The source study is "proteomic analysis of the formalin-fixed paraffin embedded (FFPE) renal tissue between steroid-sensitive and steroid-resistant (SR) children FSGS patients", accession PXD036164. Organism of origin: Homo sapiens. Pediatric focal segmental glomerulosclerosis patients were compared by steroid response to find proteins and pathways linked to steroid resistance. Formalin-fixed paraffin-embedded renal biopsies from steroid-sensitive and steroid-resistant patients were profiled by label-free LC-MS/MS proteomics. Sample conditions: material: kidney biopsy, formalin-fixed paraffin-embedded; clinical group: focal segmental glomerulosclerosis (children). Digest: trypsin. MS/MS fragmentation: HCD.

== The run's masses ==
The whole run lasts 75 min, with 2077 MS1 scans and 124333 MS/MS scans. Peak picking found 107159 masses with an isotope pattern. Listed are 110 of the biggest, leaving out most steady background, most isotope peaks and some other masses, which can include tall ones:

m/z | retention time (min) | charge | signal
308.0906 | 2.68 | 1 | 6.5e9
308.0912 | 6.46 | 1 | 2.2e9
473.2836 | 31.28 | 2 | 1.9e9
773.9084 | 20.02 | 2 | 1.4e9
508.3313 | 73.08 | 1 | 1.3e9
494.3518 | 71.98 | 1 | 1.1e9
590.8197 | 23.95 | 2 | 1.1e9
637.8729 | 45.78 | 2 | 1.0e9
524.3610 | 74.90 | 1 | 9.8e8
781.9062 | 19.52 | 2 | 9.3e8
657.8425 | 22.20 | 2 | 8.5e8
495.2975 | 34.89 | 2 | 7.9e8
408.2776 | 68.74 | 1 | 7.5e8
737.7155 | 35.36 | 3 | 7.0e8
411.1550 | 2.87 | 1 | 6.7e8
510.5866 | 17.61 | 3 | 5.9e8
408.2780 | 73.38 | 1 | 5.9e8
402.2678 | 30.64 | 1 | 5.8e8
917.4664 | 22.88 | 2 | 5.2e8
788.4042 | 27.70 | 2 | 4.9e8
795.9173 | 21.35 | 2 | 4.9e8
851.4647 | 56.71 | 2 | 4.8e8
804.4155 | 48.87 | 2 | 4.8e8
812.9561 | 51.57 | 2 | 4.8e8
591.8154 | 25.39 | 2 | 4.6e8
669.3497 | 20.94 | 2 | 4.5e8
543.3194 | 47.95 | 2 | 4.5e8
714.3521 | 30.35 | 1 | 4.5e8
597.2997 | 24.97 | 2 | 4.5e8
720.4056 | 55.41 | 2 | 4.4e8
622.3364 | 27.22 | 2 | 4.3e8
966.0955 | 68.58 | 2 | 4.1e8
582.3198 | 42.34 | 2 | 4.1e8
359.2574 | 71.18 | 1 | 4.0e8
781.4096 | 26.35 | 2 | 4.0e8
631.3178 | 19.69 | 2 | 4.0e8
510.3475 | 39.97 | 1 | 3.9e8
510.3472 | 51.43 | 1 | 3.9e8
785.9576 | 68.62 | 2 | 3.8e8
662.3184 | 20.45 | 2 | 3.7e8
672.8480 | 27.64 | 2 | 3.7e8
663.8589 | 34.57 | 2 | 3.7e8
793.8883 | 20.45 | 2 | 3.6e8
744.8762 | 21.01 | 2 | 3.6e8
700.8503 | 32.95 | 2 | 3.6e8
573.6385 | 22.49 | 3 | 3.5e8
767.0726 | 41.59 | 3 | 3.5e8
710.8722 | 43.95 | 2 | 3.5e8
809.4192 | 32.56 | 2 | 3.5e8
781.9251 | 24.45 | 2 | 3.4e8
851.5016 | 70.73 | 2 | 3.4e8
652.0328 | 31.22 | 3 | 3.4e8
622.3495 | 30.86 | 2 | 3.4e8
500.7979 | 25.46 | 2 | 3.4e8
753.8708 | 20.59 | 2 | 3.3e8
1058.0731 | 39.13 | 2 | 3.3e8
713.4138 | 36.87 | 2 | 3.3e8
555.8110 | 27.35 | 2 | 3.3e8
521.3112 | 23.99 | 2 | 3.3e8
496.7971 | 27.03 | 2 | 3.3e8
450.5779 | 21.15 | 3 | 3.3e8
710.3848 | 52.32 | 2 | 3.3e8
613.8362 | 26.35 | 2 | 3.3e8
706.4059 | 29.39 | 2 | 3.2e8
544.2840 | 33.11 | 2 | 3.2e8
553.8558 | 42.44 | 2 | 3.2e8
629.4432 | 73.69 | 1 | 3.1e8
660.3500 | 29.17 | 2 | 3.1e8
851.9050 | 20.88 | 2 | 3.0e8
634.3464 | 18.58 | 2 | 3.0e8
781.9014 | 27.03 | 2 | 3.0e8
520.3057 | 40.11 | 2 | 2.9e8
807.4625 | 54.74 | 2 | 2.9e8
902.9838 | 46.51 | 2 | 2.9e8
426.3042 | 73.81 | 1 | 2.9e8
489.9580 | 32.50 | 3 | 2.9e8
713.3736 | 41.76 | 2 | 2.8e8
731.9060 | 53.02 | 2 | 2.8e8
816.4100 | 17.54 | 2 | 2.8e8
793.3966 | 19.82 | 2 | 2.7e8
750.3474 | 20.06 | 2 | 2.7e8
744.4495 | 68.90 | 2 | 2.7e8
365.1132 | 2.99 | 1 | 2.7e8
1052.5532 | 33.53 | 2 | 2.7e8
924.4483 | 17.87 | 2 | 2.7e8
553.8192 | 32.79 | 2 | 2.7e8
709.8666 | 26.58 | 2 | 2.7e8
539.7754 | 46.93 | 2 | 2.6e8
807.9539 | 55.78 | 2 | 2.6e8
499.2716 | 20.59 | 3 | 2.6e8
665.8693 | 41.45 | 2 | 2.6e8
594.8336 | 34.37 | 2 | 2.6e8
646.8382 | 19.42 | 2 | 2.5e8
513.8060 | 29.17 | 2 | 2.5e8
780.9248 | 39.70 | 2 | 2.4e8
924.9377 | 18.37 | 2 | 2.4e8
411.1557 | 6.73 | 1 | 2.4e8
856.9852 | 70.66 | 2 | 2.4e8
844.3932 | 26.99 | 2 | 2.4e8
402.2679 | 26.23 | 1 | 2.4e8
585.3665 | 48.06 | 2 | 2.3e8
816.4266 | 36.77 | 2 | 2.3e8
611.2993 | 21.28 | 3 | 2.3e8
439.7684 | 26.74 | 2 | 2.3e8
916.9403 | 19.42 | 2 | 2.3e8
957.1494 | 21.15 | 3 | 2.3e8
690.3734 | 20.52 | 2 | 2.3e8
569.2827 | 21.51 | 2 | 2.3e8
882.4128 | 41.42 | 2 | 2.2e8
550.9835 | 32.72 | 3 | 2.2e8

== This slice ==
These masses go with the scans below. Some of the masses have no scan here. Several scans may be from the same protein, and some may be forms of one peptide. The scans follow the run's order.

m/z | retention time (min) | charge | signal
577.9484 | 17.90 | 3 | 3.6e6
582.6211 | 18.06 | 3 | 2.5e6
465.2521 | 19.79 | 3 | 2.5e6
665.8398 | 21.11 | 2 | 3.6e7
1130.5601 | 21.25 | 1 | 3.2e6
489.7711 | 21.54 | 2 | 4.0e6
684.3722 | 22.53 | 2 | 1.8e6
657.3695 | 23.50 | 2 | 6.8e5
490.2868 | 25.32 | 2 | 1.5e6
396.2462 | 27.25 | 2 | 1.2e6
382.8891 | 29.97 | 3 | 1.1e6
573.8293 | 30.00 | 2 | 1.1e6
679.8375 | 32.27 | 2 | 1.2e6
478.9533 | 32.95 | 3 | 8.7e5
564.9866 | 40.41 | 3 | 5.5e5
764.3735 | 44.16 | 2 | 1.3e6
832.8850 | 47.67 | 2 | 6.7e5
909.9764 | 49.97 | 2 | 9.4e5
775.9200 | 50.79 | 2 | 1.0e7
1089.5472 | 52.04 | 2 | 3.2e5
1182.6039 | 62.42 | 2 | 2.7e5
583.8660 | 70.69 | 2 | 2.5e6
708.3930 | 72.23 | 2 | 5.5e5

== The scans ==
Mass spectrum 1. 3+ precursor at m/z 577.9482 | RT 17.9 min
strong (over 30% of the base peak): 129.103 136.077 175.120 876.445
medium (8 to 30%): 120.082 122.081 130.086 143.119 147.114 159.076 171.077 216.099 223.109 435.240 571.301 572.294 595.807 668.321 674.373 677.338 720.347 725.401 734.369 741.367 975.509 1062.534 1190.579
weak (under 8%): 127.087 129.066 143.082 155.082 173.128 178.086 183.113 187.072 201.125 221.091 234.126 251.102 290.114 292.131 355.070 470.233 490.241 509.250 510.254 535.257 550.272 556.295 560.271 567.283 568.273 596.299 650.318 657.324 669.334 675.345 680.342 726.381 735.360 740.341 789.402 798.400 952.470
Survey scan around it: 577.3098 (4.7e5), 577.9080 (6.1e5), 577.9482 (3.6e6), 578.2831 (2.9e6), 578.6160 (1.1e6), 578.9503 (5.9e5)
Proposed peptide: YSGAYGASVSDEELKR
How sure: 0.99
Source protein: MICOS complex subunit MIC19 (CHCHD3, Q9NX63)
Matched peaks:
136.077 → imm Y
175.120 → y1
876.445 → y7
223.109 → a2
1062.534 → y9
677.338 → y12^2
975.509 → y8
674.373 → y5
741.367 → y14^2
595.807 → y11^2
216.099 → int(SGA)
1190.579 → y11
159.076 → int(AS)
668.321 → y12-H2O^2
251.102 → b2
789.402 → y6
129.066 → int(GA)
292.131 → int(GAY)
221.091 → int(YG)
290.114 → b3-H2O
567.283 → y10^2

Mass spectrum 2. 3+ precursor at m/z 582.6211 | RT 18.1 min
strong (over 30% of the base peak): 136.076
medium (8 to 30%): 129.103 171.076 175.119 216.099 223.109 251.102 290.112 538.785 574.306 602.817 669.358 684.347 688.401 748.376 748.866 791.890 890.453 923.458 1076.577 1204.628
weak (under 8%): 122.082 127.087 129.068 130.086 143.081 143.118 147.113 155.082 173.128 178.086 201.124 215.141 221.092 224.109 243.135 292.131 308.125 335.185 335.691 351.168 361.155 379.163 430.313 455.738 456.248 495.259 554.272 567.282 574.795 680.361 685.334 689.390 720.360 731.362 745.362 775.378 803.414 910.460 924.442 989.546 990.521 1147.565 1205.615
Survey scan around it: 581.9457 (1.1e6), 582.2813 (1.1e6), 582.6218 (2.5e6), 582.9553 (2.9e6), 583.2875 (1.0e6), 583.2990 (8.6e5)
Against scan 1, the neutral mass is about 14.02 Da heavier. The peaks in common include scan 1's b2 and y1. Moved by the same mass, divided by the ion's charge: scan 1's y5 to 688.401, y6 to 803.414, y7 to 890.453, y9 to 1076.577, y10^2 to 574.306.
Proposed peptide: YSGAYGASVSDEELK[+14.0157]R
How sure: 0.85
Other contenders: other 0.15
Source protein: MICOS complex subunit MIC19 (CHCHD3, Q9NX63)
Matched peaks:
136.076 → imm Y
175.119 → y1
890.453 → y7
223.109 → a2
684.347 → y12^2
602.817 → y11^2
1076.577 → y9
748.376 → y14^2
791.890 → y15^2
538.785 → y9^2
574.306 → y10^2
1204.628 → y11
251.102 → b2
688.401 → y5
216.099 → int(SGA)
290.112 → b3-H2O
215.141 → int(EL-CO)
351.168 → a4
308.125 → b3
803.414 → y6
379.163 → b4
361.155 → b4-H2O
221.092 → int(YG)
292.131 → int(GAY)
243.135 → int(EL)
430.313 → y3
335.691 → y5-H2O^2
129.068 → int(GA)
495.259 → y8^2

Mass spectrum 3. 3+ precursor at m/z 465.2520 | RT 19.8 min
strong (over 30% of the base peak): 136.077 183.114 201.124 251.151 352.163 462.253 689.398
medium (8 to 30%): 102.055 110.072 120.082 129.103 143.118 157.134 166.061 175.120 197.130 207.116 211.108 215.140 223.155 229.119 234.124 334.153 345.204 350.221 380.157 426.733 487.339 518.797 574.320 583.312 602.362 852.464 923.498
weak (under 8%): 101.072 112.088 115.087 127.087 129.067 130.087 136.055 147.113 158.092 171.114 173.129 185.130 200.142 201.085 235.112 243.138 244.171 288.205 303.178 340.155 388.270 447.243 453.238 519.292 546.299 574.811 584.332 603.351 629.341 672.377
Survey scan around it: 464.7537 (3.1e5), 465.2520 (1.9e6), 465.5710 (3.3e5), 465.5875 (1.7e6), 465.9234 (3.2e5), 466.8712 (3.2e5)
Proposed peptide: EVEIAYSDVAK[+14.0157]R
How sure: 0.90
Source protein: Chloride intracellular channel protein 4 (CLIC4, Q9Y696)
Matched peaks:
462.253 → y8^2
136.077 → imm Y
201.124 → a2
689.398 → y6
175.120 → y1
426.733 → y7^2
102.055 → a1
518.797 → y9^2
923.498 → y8
852.464 → y7
345.204 → y6^2
602.362 → y5
574.320 → y10-H2O^2
211.108 → b2-H2O
487.339 → y4
143.118 → int(VA-CO)
157.134 → int(IA-CO)
229.119 → b2
583.312 → y10^2
574.811 → y10-NH3^2
340.155 → b3-H2O
388.270 → y3
453.238 → b4-H2O
244.171 → y4^2
185.130 → int(IA)
112.088 → imm R-NH3
158.092 → y1-NH3
171.114 → int(VA)
672.377 → y6-NH3

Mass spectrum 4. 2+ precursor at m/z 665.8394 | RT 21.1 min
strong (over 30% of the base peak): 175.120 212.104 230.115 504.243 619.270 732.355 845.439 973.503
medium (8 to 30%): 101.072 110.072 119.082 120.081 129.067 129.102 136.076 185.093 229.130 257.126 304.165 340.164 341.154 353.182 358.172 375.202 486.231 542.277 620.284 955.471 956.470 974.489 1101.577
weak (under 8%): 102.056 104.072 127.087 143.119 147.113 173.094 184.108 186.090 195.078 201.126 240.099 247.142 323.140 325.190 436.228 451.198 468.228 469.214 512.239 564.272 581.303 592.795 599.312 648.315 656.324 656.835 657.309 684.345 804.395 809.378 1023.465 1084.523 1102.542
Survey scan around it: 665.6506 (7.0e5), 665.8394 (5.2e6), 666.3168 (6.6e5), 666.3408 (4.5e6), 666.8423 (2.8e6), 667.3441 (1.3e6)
Proposed peptide: GATQQILDEAER
How sure: 0.99
Source protein: T-complex protein 1 subunit beta (CCT2, P78371)
Matched peaks:
732.355 → y6
845.439 → y7
973.503 → y8
619.270 → y5
230.115 → b3
504.243 → y4
175.120 → y1
212.104 → b3-H2O
101.072 → a2
340.164 → b4-H2O
358.172 → b4
956.470 → b9
375.202 → y3
542.277 → y9-H2O^2
229.130 → int(QQ-CO)
129.067 → b2
486.231 → b5
257.126 → int(QQ)
304.165 → y2
955.471 → y8-H2O
1084.523 → y9-NH3
468.228 → b5-H2O
581.303 → b6-H2O
592.795 → y10-H2O^2
599.312 → b6
656.835 → parent-H2O^2
102.056 → imm E
173.094 → int(AT)

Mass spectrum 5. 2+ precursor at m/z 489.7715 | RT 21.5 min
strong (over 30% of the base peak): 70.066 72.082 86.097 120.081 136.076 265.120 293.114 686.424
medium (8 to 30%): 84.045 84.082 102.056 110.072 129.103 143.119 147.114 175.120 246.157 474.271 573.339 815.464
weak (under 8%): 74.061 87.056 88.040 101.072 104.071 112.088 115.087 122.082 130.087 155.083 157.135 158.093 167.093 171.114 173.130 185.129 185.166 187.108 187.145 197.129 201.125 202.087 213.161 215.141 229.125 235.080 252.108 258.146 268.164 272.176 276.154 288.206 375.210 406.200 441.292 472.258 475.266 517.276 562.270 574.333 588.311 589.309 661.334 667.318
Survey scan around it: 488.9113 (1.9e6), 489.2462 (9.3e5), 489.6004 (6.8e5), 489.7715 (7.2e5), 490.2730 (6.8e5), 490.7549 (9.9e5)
Proposed peptide: YEIVVEAR
How sure: 0.99
Source protein: Cadherin-5 (CDH5, P33151)
Matched peaks:
86.097 → imm L/I
136.076 → imm Y
72.082 → imm V
265.120 → a2
293.114 → b2
686.424 → y6
175.120 → y1
573.339 → y5
474.271 → y4
246.157 → y2
102.056 → imm E
84.045 → imm E-H2O
815.464 → y7
185.166 → int(IV-CO)
158.093 → y1-NH3
406.200 → b3
229.125 → y4-NH3^2
213.161 → int(IV)
112.088 → imm R-NH3

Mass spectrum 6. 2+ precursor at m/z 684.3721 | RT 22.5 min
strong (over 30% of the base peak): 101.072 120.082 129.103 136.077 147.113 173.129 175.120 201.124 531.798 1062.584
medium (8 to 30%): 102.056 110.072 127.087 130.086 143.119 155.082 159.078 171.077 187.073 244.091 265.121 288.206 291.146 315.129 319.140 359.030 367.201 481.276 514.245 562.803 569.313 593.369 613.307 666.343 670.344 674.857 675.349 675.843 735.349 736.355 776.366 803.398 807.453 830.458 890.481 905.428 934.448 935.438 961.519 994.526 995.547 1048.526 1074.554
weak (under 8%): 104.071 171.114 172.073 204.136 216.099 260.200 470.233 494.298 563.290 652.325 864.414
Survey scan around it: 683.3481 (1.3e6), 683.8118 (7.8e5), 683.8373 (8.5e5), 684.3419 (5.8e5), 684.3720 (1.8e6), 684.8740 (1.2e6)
Proposed peptide: no confident match

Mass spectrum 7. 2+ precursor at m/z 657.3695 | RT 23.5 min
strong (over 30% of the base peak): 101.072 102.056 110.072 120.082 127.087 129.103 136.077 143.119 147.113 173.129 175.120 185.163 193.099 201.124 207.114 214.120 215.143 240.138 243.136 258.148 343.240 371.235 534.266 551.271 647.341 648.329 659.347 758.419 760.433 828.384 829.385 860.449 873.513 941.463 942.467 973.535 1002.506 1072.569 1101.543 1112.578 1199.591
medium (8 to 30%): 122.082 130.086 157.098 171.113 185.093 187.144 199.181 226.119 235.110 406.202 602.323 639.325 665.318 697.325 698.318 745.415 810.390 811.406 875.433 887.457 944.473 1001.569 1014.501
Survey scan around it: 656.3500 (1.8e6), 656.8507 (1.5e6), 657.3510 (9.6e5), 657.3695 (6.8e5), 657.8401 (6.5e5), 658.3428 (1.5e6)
Proposed peptide: SPQQLLLQGSSR
How sure: 0.90
Source protein: Protein unc-13 homolog B (UNC13B, O14795)
Matched peaks:
175.120 → y1
101.072 → imm Q
760.433 → y7
647.341 → y6
534.266 → y5
873.513 → y8
1001.569 → y9
157.098 → a2
185.093 → b2
406.202 → y4
Likely interfering peptide: VNVDEVGGEALGR (2+), giving b2 214.120, y6 602.323, y7 659.347, y8 758.419, y9 887.457

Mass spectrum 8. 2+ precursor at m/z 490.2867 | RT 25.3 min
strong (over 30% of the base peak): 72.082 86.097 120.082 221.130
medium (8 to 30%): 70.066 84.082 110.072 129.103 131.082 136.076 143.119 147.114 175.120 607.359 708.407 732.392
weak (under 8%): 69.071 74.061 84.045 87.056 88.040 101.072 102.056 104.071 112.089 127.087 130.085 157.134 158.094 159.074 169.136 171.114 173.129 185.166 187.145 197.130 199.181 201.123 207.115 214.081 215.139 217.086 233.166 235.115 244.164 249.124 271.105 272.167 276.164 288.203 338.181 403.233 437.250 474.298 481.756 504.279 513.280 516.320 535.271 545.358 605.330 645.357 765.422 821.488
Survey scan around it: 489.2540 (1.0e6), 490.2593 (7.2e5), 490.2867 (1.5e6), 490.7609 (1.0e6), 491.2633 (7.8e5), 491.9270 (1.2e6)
Proposed peptide: SAITGLVYR
How sure: 0.99
Source protein: ATP-binding cassette sub-family C member 6 (ABCC6, O95255)
Matched peaks:
86.097 → imm L/I
72.082 → imm V
175.120 → y1
708.407 → y6
136.076 → imm Y
143.119 → int(GL-CO)
607.359 → y5
131.082 → a2
159.074 → b2
74.061 → imm T
215.139 → int(IT)
171.114 → int(GL)
821.488 → y7
187.145 → int(IT-CO)
158.094 → y1-NH3
437.250 → y3
197.130 → int(IT-H2O)
244.164 → a3
338.181 → y2

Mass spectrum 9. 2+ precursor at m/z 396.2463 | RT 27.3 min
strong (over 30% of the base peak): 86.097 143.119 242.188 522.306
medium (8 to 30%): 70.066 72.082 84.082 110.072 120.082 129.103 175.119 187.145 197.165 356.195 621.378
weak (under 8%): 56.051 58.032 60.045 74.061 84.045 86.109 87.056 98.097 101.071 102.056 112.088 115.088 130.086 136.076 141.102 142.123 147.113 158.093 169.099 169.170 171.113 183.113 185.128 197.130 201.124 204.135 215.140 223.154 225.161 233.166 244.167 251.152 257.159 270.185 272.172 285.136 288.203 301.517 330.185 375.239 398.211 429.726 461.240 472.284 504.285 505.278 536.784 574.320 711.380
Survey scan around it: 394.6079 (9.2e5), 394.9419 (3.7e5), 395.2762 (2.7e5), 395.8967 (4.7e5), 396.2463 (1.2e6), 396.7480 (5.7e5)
Proposed peptide: LGVFSIR
How sure: 0.90
Source protein: Protein O-mannosyl-transferase TMTC3 (TMTC3, Q6ZXV5)
Matched peaks:
86.097 → imm L/I
143.119 → a2
522.306 → y4
242.188 → a3
72.082 → imm V
120.082 → imm F
175.119 → y1
621.378 → y5
375.239 → y3
201.124 → int(SI)
158.093 → y1-NH3
505.278 → y4-NH3
60.045 → imm S
288.203 → y2
504.285 → b5
270.185 → b3
112.088 → imm R-NH3
171.113 → b2
183.113 → int(SI-H2O)

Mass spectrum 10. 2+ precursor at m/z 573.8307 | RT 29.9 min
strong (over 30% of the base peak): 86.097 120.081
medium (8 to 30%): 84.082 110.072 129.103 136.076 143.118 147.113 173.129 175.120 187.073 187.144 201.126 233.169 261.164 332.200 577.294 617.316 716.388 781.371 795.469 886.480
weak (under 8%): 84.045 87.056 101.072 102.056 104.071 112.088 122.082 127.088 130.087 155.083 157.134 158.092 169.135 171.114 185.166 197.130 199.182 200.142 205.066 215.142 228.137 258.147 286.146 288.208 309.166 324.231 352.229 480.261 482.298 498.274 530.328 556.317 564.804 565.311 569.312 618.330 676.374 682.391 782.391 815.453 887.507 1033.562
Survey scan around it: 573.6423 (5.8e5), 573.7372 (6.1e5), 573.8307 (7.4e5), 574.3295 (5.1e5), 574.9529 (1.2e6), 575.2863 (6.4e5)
Proposed peptide: LFAVVHFASR
How sure: 0.99
Source protein: Large ribosomal subunit protein bL21m (MRPL21, Q7Z2W9)
Matched peaks:
86.097 → imm L/I
120.081 → imm F
175.120 → y1
110.072 → imm H
143.118 → int(AV-CO)
716.388 → y6
617.316 → y5
233.169 → a2
886.480 → y8
332.200 → b3
261.164 → b2
530.328 → b5
480.261 → y4
158.092 → y1-NH3
565.311 → parent-NH3^2
112.088 → imm R-NH3
815.453 → y7
1033.562 → y9
171.114 → int(AV)
309.166 → y5^2

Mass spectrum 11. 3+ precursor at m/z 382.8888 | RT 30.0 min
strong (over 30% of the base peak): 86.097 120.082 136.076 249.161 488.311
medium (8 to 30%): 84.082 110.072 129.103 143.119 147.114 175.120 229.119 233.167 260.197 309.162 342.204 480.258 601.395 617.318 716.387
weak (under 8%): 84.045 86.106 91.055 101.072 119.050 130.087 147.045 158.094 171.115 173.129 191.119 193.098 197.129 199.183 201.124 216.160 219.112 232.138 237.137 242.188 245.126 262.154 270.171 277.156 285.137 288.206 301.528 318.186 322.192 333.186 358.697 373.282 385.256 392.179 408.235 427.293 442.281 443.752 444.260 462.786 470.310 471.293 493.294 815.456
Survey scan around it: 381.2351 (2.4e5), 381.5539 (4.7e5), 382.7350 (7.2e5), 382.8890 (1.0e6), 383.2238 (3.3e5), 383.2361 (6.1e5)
The same neutral mass as scan 10, at another charge and at about the same time. Recurring here: that scan's y1, y4, y5, y5^2, y6 and y7.
Proposed peptide: LFAVVHFASR
How sure: 0.99
Source protein: Large ribosomal subunit protein bL21m (MRPL21, Q7Z2W9)
Matched peaks:
86.097 → imm L/I
120.082 → imm F
309.162 → y5^2
617.318 → y5
480.258 → y4
233.167 → a2
110.072 → imm H
175.120 → y1
716.387 → y6
358.697 → y6^2
333.186 → y3
443.752 → y8^2
408.235 → y7^2
815.456 → y7
158.094 → y1-NH3
245.126 → y2-NH3
262.154 → y2

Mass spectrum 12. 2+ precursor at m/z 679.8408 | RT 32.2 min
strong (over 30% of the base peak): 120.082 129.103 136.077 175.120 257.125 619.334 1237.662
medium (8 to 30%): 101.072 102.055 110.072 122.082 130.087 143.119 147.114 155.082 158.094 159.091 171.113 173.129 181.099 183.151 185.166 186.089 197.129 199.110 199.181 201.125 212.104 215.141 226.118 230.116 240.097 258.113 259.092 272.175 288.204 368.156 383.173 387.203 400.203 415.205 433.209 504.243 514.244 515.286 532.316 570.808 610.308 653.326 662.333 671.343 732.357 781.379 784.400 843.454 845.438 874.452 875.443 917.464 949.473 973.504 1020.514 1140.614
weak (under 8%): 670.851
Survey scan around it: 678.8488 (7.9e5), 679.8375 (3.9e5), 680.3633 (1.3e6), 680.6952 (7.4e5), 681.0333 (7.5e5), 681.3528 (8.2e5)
Relative to scan 4, the neutral mass is about 28.00 Da heavier. Shared peaks include scan 4's y1, y4, y6, y7 and y8. Shifted by that mass: that scan's b3 to 258.113.
Proposed peptide: [+27.9949]-GATQQILDEAER
How sure: 0.80
Other contenders: GAT[+27.9949]QQILDEAER 0.10
Source protein: T-complex protein 1 subunit beta (CCT2, P78371)
Matched peaks for the leading candidate:
175.120 → y1
240.097 → b3-H2O
732.357 → y6
101.072 → imm Q
845.438 → y7
504.243 → y4
102.055 → imm E
368.156 → b4-H2O
158.094 → y1-NH3
258.113 → b3
973.504 → y8
230.116 → a3

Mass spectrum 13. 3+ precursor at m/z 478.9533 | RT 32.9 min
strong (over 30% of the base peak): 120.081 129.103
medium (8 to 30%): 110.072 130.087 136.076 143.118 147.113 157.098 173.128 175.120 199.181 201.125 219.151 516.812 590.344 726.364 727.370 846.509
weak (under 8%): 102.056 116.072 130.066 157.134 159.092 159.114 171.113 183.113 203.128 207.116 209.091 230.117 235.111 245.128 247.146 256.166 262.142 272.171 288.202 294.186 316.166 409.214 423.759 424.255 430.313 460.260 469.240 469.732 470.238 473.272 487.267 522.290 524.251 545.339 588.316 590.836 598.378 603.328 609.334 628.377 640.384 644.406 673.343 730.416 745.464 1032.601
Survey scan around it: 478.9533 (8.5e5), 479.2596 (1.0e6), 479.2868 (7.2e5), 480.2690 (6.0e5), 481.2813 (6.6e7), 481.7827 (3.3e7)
Proposed peptide: GVVFSVTTVDLK[+14.0157]R
How sure: 0.85
Other contenders: other 0.15
Source protein: Chloride intracellular channel protein 4 (CLIC4, Q9Y696)
Matched peaks:
120.081 → imm F
129.103 → a2
201.125 → int(VT)
175.120 → y1
173.128 → int(VT-CO)
846.509 → y7
157.098 → b2
516.812 → y9^2
590.344 → y10^2
219.151 → int(VF-CO)
423.759 → y7^2
183.113 → int(VT-H2O)
207.116 → int(FS-CO)
545.339 → y4
745.464 → y6
256.166 → b3
1032.601 → y9
235.111 → int(FS)
430.313 → y3
644.406 → y5
247.146 → int(VF)
473.272 → parent-NH3^3

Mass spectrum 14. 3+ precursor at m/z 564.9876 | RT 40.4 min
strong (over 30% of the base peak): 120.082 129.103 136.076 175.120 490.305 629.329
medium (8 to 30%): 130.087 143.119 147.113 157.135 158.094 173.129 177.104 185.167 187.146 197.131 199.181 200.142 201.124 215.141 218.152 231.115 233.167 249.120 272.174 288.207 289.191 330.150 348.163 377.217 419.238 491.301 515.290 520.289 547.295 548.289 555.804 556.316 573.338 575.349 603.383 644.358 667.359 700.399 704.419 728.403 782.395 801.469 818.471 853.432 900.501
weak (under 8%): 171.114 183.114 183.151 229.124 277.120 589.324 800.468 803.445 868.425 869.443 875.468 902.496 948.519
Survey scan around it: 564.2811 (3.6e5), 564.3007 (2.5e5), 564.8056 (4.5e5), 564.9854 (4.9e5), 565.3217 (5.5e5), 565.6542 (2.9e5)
Proposed peptide: not identified

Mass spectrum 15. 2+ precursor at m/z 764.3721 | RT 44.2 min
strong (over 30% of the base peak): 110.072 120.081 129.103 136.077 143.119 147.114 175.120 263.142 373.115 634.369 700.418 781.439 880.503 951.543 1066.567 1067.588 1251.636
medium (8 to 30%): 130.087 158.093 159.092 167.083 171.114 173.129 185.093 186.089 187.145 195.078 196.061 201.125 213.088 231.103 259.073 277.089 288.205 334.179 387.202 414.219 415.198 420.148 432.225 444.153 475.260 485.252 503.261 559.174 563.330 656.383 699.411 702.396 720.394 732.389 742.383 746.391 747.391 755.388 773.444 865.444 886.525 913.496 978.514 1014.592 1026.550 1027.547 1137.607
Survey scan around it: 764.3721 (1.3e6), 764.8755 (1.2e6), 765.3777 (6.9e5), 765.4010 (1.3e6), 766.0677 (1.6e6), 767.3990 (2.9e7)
Proposed peptide: EM[+15.9949]NADAVFAFQLR
How sure: 0.99
Source protein: Bifunctional 3'-phosphoadenosine 5'-phosphosulfate synthase 2 (PAPSS2, O95340)
Matched peaks:
781.439 → y6
175.120 → y1
120.081 → imm F
1066.567 → y9
951.543 → y8
880.503 → y7
373.115 → b3-H2O
634.369 → y5
1251.636 → y11
444.153 → b4-H2O
259.073 → b2-H2O
559.174 → b5-H2O
563.330 → y4
288.205 → y2
1137.607 → y10
213.088 → b2-CH4SO
277.089 → b2
158.093 → y1-NH3

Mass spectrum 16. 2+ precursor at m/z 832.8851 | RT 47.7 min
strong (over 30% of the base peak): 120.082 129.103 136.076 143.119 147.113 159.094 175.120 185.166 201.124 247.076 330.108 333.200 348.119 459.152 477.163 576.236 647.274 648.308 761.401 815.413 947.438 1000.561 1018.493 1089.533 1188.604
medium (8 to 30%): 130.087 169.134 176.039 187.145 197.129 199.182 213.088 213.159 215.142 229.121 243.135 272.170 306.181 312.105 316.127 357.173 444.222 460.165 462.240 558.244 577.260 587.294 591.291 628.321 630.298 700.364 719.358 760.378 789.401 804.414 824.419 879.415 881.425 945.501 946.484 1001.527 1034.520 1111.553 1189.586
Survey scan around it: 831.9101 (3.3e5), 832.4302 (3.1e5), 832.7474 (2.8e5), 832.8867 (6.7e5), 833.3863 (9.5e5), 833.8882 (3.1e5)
Proposed peptide: [+27.9949]-M[+15.9949]ATEVAADALGEEWK
How sure: 0.90
Source protein: Small ribosomal subunit protein eS6 (RPS6, P62753)
Matched peaks:
459.152 → b4-H2O
330.108 → b3-H2O
648.308 → y5
1089.533 → y10
129.103 → y1-H2O
1018.493 → y9
147.113 → y1
815.413 → y7-NH3
761.401 → y6
159.094 → imm W
477.163 → b4
576.236 → b5
947.438 → y8
333.200 → y2
647.274 → b6
247.076 → b2
348.119 → b3
1188.604 → y11
130.087 → y1-NH3
462.240 → y3
444.222 → y3-H2O
591.291 → y4
176.039 → b1
630.298 → y5-H2O

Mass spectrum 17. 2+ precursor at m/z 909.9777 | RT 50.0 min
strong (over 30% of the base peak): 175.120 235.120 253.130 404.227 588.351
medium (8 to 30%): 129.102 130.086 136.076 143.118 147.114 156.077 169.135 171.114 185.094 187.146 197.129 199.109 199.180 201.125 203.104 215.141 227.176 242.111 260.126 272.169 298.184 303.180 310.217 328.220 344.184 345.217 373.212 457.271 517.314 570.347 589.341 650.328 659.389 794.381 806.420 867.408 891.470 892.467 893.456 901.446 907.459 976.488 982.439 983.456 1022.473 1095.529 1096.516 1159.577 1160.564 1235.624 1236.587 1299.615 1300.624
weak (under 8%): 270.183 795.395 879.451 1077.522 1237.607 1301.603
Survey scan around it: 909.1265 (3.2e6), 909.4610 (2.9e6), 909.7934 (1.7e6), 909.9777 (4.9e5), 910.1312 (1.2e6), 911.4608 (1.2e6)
Proposed peptide: LITIEINPDC[+47.9847]AAITQR
How sure: 0.85
Other contenders: other 0.15
Source protein: Catechol O-methyltransferase (COMT, P21964)
Matched peaks:
404.227 → y3
175.120 → y1
588.351 → y5
517.314 → y4
303.180 → y2
659.389 → y6
1160.564 → b10
310.217 → b3-H2O
570.347 → b5
199.180 → a2
457.271 → int(ITIE)
344.184 → int(TIE)
328.220 → b3
901.446 → parent-NH3^2
1022.473 → y9
227.176 → b2

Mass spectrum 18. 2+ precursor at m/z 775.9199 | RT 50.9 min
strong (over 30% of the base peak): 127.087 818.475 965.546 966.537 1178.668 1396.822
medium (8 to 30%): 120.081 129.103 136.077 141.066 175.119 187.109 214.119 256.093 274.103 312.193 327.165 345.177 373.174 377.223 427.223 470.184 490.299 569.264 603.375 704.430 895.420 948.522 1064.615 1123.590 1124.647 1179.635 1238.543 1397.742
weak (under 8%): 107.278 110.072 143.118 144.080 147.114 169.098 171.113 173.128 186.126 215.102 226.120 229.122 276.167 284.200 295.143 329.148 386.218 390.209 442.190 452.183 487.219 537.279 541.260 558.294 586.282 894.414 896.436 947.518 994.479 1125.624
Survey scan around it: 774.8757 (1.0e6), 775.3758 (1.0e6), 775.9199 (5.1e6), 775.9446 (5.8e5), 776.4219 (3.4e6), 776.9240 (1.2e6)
Proposed peptide: GTDVNVFNTILTTR
How sure: 0.99
Source protein: Annexin A1 (ANXA1, P04083)
Matched peaks:
965.546 → y8
1178.668 → y10
818.475 → y7
1064.615 → y9
274.103 → b3
256.093 → b3-H2O
175.119 → y1
120.081 → imm F
470.184 → b5-NH3
490.299 → y4
345.177 → a4
704.430 → y6
187.109 → int(DV-CO)
569.264 → b6-NH3
214.119 → int(VN)
141.066 → b2-H2O
373.174 → b4
603.375 → y5
948.522 → y8-NH3
487.219 → b5
329.148 → int(DVN)
276.167 → y2
186.126 → int(VN-CO)
586.282 → b6
215.102 → int(DV)
558.294 → a6
947.518 → y8-H2O

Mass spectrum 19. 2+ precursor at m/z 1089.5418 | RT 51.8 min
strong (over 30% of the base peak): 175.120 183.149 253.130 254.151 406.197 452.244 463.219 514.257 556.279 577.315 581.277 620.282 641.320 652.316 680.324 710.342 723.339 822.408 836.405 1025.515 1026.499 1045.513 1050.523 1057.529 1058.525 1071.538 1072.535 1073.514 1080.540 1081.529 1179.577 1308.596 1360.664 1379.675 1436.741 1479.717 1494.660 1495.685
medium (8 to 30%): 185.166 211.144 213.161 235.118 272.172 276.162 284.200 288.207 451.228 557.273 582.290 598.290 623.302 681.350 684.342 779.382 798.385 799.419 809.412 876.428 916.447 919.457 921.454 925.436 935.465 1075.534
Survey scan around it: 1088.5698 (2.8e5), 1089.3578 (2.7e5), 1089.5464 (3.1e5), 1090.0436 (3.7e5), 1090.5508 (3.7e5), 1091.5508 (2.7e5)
Proposed peptide: VLAATDLDAEEEVVAGEFGSR
How sure: 0.99
Source protein: General transcription and DNA repair factor IIH helicase/translocase subunit XPB (ERCC3, P19447)
Matched peaks:
175.120 → y1
1080.540 → parent-H2O^2
723.339 → y7
1494.660 → y14
822.408 → y8
1179.577 → y11
581.277 → y11-H2O^2
1050.523 → y10
652.316 → y6
1308.596 → y12
213.161 → b2
284.200 → b3
799.419 → b8
185.166 → a2

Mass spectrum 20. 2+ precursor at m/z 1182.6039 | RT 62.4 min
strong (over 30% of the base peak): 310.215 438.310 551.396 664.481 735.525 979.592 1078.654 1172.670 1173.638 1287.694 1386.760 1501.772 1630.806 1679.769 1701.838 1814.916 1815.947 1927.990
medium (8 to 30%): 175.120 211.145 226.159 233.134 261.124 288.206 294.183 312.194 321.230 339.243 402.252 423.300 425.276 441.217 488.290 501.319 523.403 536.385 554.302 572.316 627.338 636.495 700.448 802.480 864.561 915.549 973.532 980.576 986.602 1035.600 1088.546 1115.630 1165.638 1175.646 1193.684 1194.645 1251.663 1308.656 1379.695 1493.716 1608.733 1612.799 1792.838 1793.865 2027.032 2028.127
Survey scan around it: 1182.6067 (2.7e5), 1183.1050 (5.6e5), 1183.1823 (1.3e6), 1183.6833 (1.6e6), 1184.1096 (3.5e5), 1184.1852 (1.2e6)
Proposed peptide: M[+15.9949]LPTIIADNAGYDSADLVAQ[+0.9840]LR
How sure: 0.65
Other contenders: MLP[+15.9949]TIIADNAGYDSADLVAQ[+0.9840]LR 0.30
Source protein: T-complex protein 1 subunit beta (CCT2, P78371)
Matched peaks for the leading candidate:
1679.769 → y16
175.120 → y1
1792.838 → y17
1308.656 → y12
1379.695 → y13
1608.733 → y15
233.134 → a2
973.532 → y9
1493.716 → y14
554.302 → b5-H2O
700.448 → y6
488.290 → y4
294.183 → b3-CH4SO
1088.546 → y10
288.206 → y2
441.217 → b4-H2O
572.316 → b5
261.124 → b2

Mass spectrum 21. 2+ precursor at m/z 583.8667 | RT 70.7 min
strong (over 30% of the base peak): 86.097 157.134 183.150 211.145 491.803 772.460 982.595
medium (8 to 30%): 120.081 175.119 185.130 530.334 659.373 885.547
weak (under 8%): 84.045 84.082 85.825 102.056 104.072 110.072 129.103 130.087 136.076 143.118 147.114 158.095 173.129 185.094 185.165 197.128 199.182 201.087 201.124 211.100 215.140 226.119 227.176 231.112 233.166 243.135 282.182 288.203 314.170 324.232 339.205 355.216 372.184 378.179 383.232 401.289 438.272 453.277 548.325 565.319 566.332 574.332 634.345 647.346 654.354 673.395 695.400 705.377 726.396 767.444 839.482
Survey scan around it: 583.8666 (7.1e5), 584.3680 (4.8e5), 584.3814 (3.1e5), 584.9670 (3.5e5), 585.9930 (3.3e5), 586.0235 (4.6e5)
Proposed peptide: ALPILEELLR
How sure: 0.99
Source protein: Protein O-mannosyl-transferase TMTC3 (TMTC3, Q6ZXV5)
Matched peaks:
86.097 → imm L/I
772.460 → y6
183.150 → int(LP-CO)
491.803 → y8^2
211.145 → int(LP)
157.134 → a2
982.595 → y8
659.373 → y5
885.547 → y7
185.130 → b2
175.119 → y1
530.334 → y4
401.289 → y3
288.203 → y2
199.182 → int(IL-CO)
102.056 → imm E
243.135 → int(LE)
282.182 → b3
215.140 → int(LE-CO)
227.176 → int(IL)
84.045 → imm E-H2O
695.400 → int(PILEEL)
158.095 → y1-NH3

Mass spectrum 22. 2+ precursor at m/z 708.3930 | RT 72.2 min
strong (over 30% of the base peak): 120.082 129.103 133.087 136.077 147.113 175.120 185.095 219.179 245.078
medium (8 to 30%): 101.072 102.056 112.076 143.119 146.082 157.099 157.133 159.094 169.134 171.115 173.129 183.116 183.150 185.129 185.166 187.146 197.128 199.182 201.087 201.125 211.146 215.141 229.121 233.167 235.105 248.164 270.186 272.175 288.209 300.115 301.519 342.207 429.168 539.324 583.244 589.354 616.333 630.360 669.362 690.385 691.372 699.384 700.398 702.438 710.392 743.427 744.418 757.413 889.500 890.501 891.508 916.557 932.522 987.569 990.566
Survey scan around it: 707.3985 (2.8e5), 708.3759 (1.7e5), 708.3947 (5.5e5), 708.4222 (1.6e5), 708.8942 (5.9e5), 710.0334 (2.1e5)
Proposed peptide: [+27.9949]-GVDEATIIDILTK
How sure: 0.85
Other contenders: other 0.15
Source protein: Annexin A1 (ANXA1, P04083)
Matched peaks:
129.103 → y1-H2O
147.113 → y1
185.095 → b2
300.115 → b3
429.168 → b4
702.438 → y6
102.056 → imm E
248.164 → y2
157.099 → a2
916.557 → y8
583.244 → b6-H2O
616.333 → y11^2
589.354 → y5
699.384 → parent-H2O^2

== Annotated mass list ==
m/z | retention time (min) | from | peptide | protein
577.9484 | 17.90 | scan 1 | YSGAYGASVSDEELKR | CHCHD3
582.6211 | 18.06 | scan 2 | YSGAYGASVSDEELK[+14.0157]R | CHCHD3
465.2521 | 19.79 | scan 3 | EVEIAYSDVAK[+14.0157]R | CLIC4
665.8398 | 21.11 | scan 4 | GATQQILDEAER | CCT2
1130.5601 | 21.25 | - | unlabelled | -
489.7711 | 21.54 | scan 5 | YEIVVEAR | CDH5
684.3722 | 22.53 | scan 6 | unlabelled | -
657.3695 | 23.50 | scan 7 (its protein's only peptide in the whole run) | SPQQLLLQGSSR | UNC13B (rests on one peptide)
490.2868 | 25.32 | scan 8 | SAITGLVYR | ABCC6
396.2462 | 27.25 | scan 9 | LGVFSIR | TMTC3
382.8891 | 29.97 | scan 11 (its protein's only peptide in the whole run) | LFAVVHFASR | MRPL21 (rests on one peptide)
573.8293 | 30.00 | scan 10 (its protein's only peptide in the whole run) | LFAVVHFASR | MRPL21 (rests on one peptide)
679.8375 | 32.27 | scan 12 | [+27.9949]-GATQQILDEAER (site uncertain) | CCT2
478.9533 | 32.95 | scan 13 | GVVFSVTTVDLK[+14.0157]R | CLIC4
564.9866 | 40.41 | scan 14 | unlabelled | -
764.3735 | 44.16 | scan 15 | EM[+15.9949]NADAVFAFQLR | PAPSS2
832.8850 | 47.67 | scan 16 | [+27.9949]-M[+15.9949]ATEVAADALGEEWK | RPS6
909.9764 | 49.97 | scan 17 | LITIEINPDC[+47.9847]AAITQR | COMT
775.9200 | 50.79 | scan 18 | GTDVNVFNTILTTR | ANXA1
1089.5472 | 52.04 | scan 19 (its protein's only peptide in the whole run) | VLAATDLDAEEEVVAGEFGSR | ERCC3 (rests on one peptide)
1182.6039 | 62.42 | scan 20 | M[+15.9949]LPTIIADNAGYDSADLVAQ[+0.9840]LR (site uncertain) | CCT2
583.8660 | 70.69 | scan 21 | ALPILEELLR | TMTC3
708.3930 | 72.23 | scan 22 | [+27.9949]-GVDEATIIDILTK | ANXA1

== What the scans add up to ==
- Scans 3 and 13: 2 peptides of Chloride intracellular channel protein 4 (CLIC4, Q9Y696). These scans cover residues 49-61 and 239-250 of its 253 residues.
- Scans 4, 12 and 20: 2 peptides of T-complex protein 1 subunit beta (CCT2, P78371). These scans cover residues 377-388 and 445-466 of its 535 residues.
- Scans 9 and 21: 2 peptides of Protein O-mannosyl-transferase TMTC3 (TMTC3, Q6ZXV5). These scans cover residues 333-339 and 722-731 of its 915 residues.
- Scans 18 and 22: 2 peptides of Annexin A1 (ANXA1, P04083). These scans cover residues 59-71 and 215-228 of its 346 residues.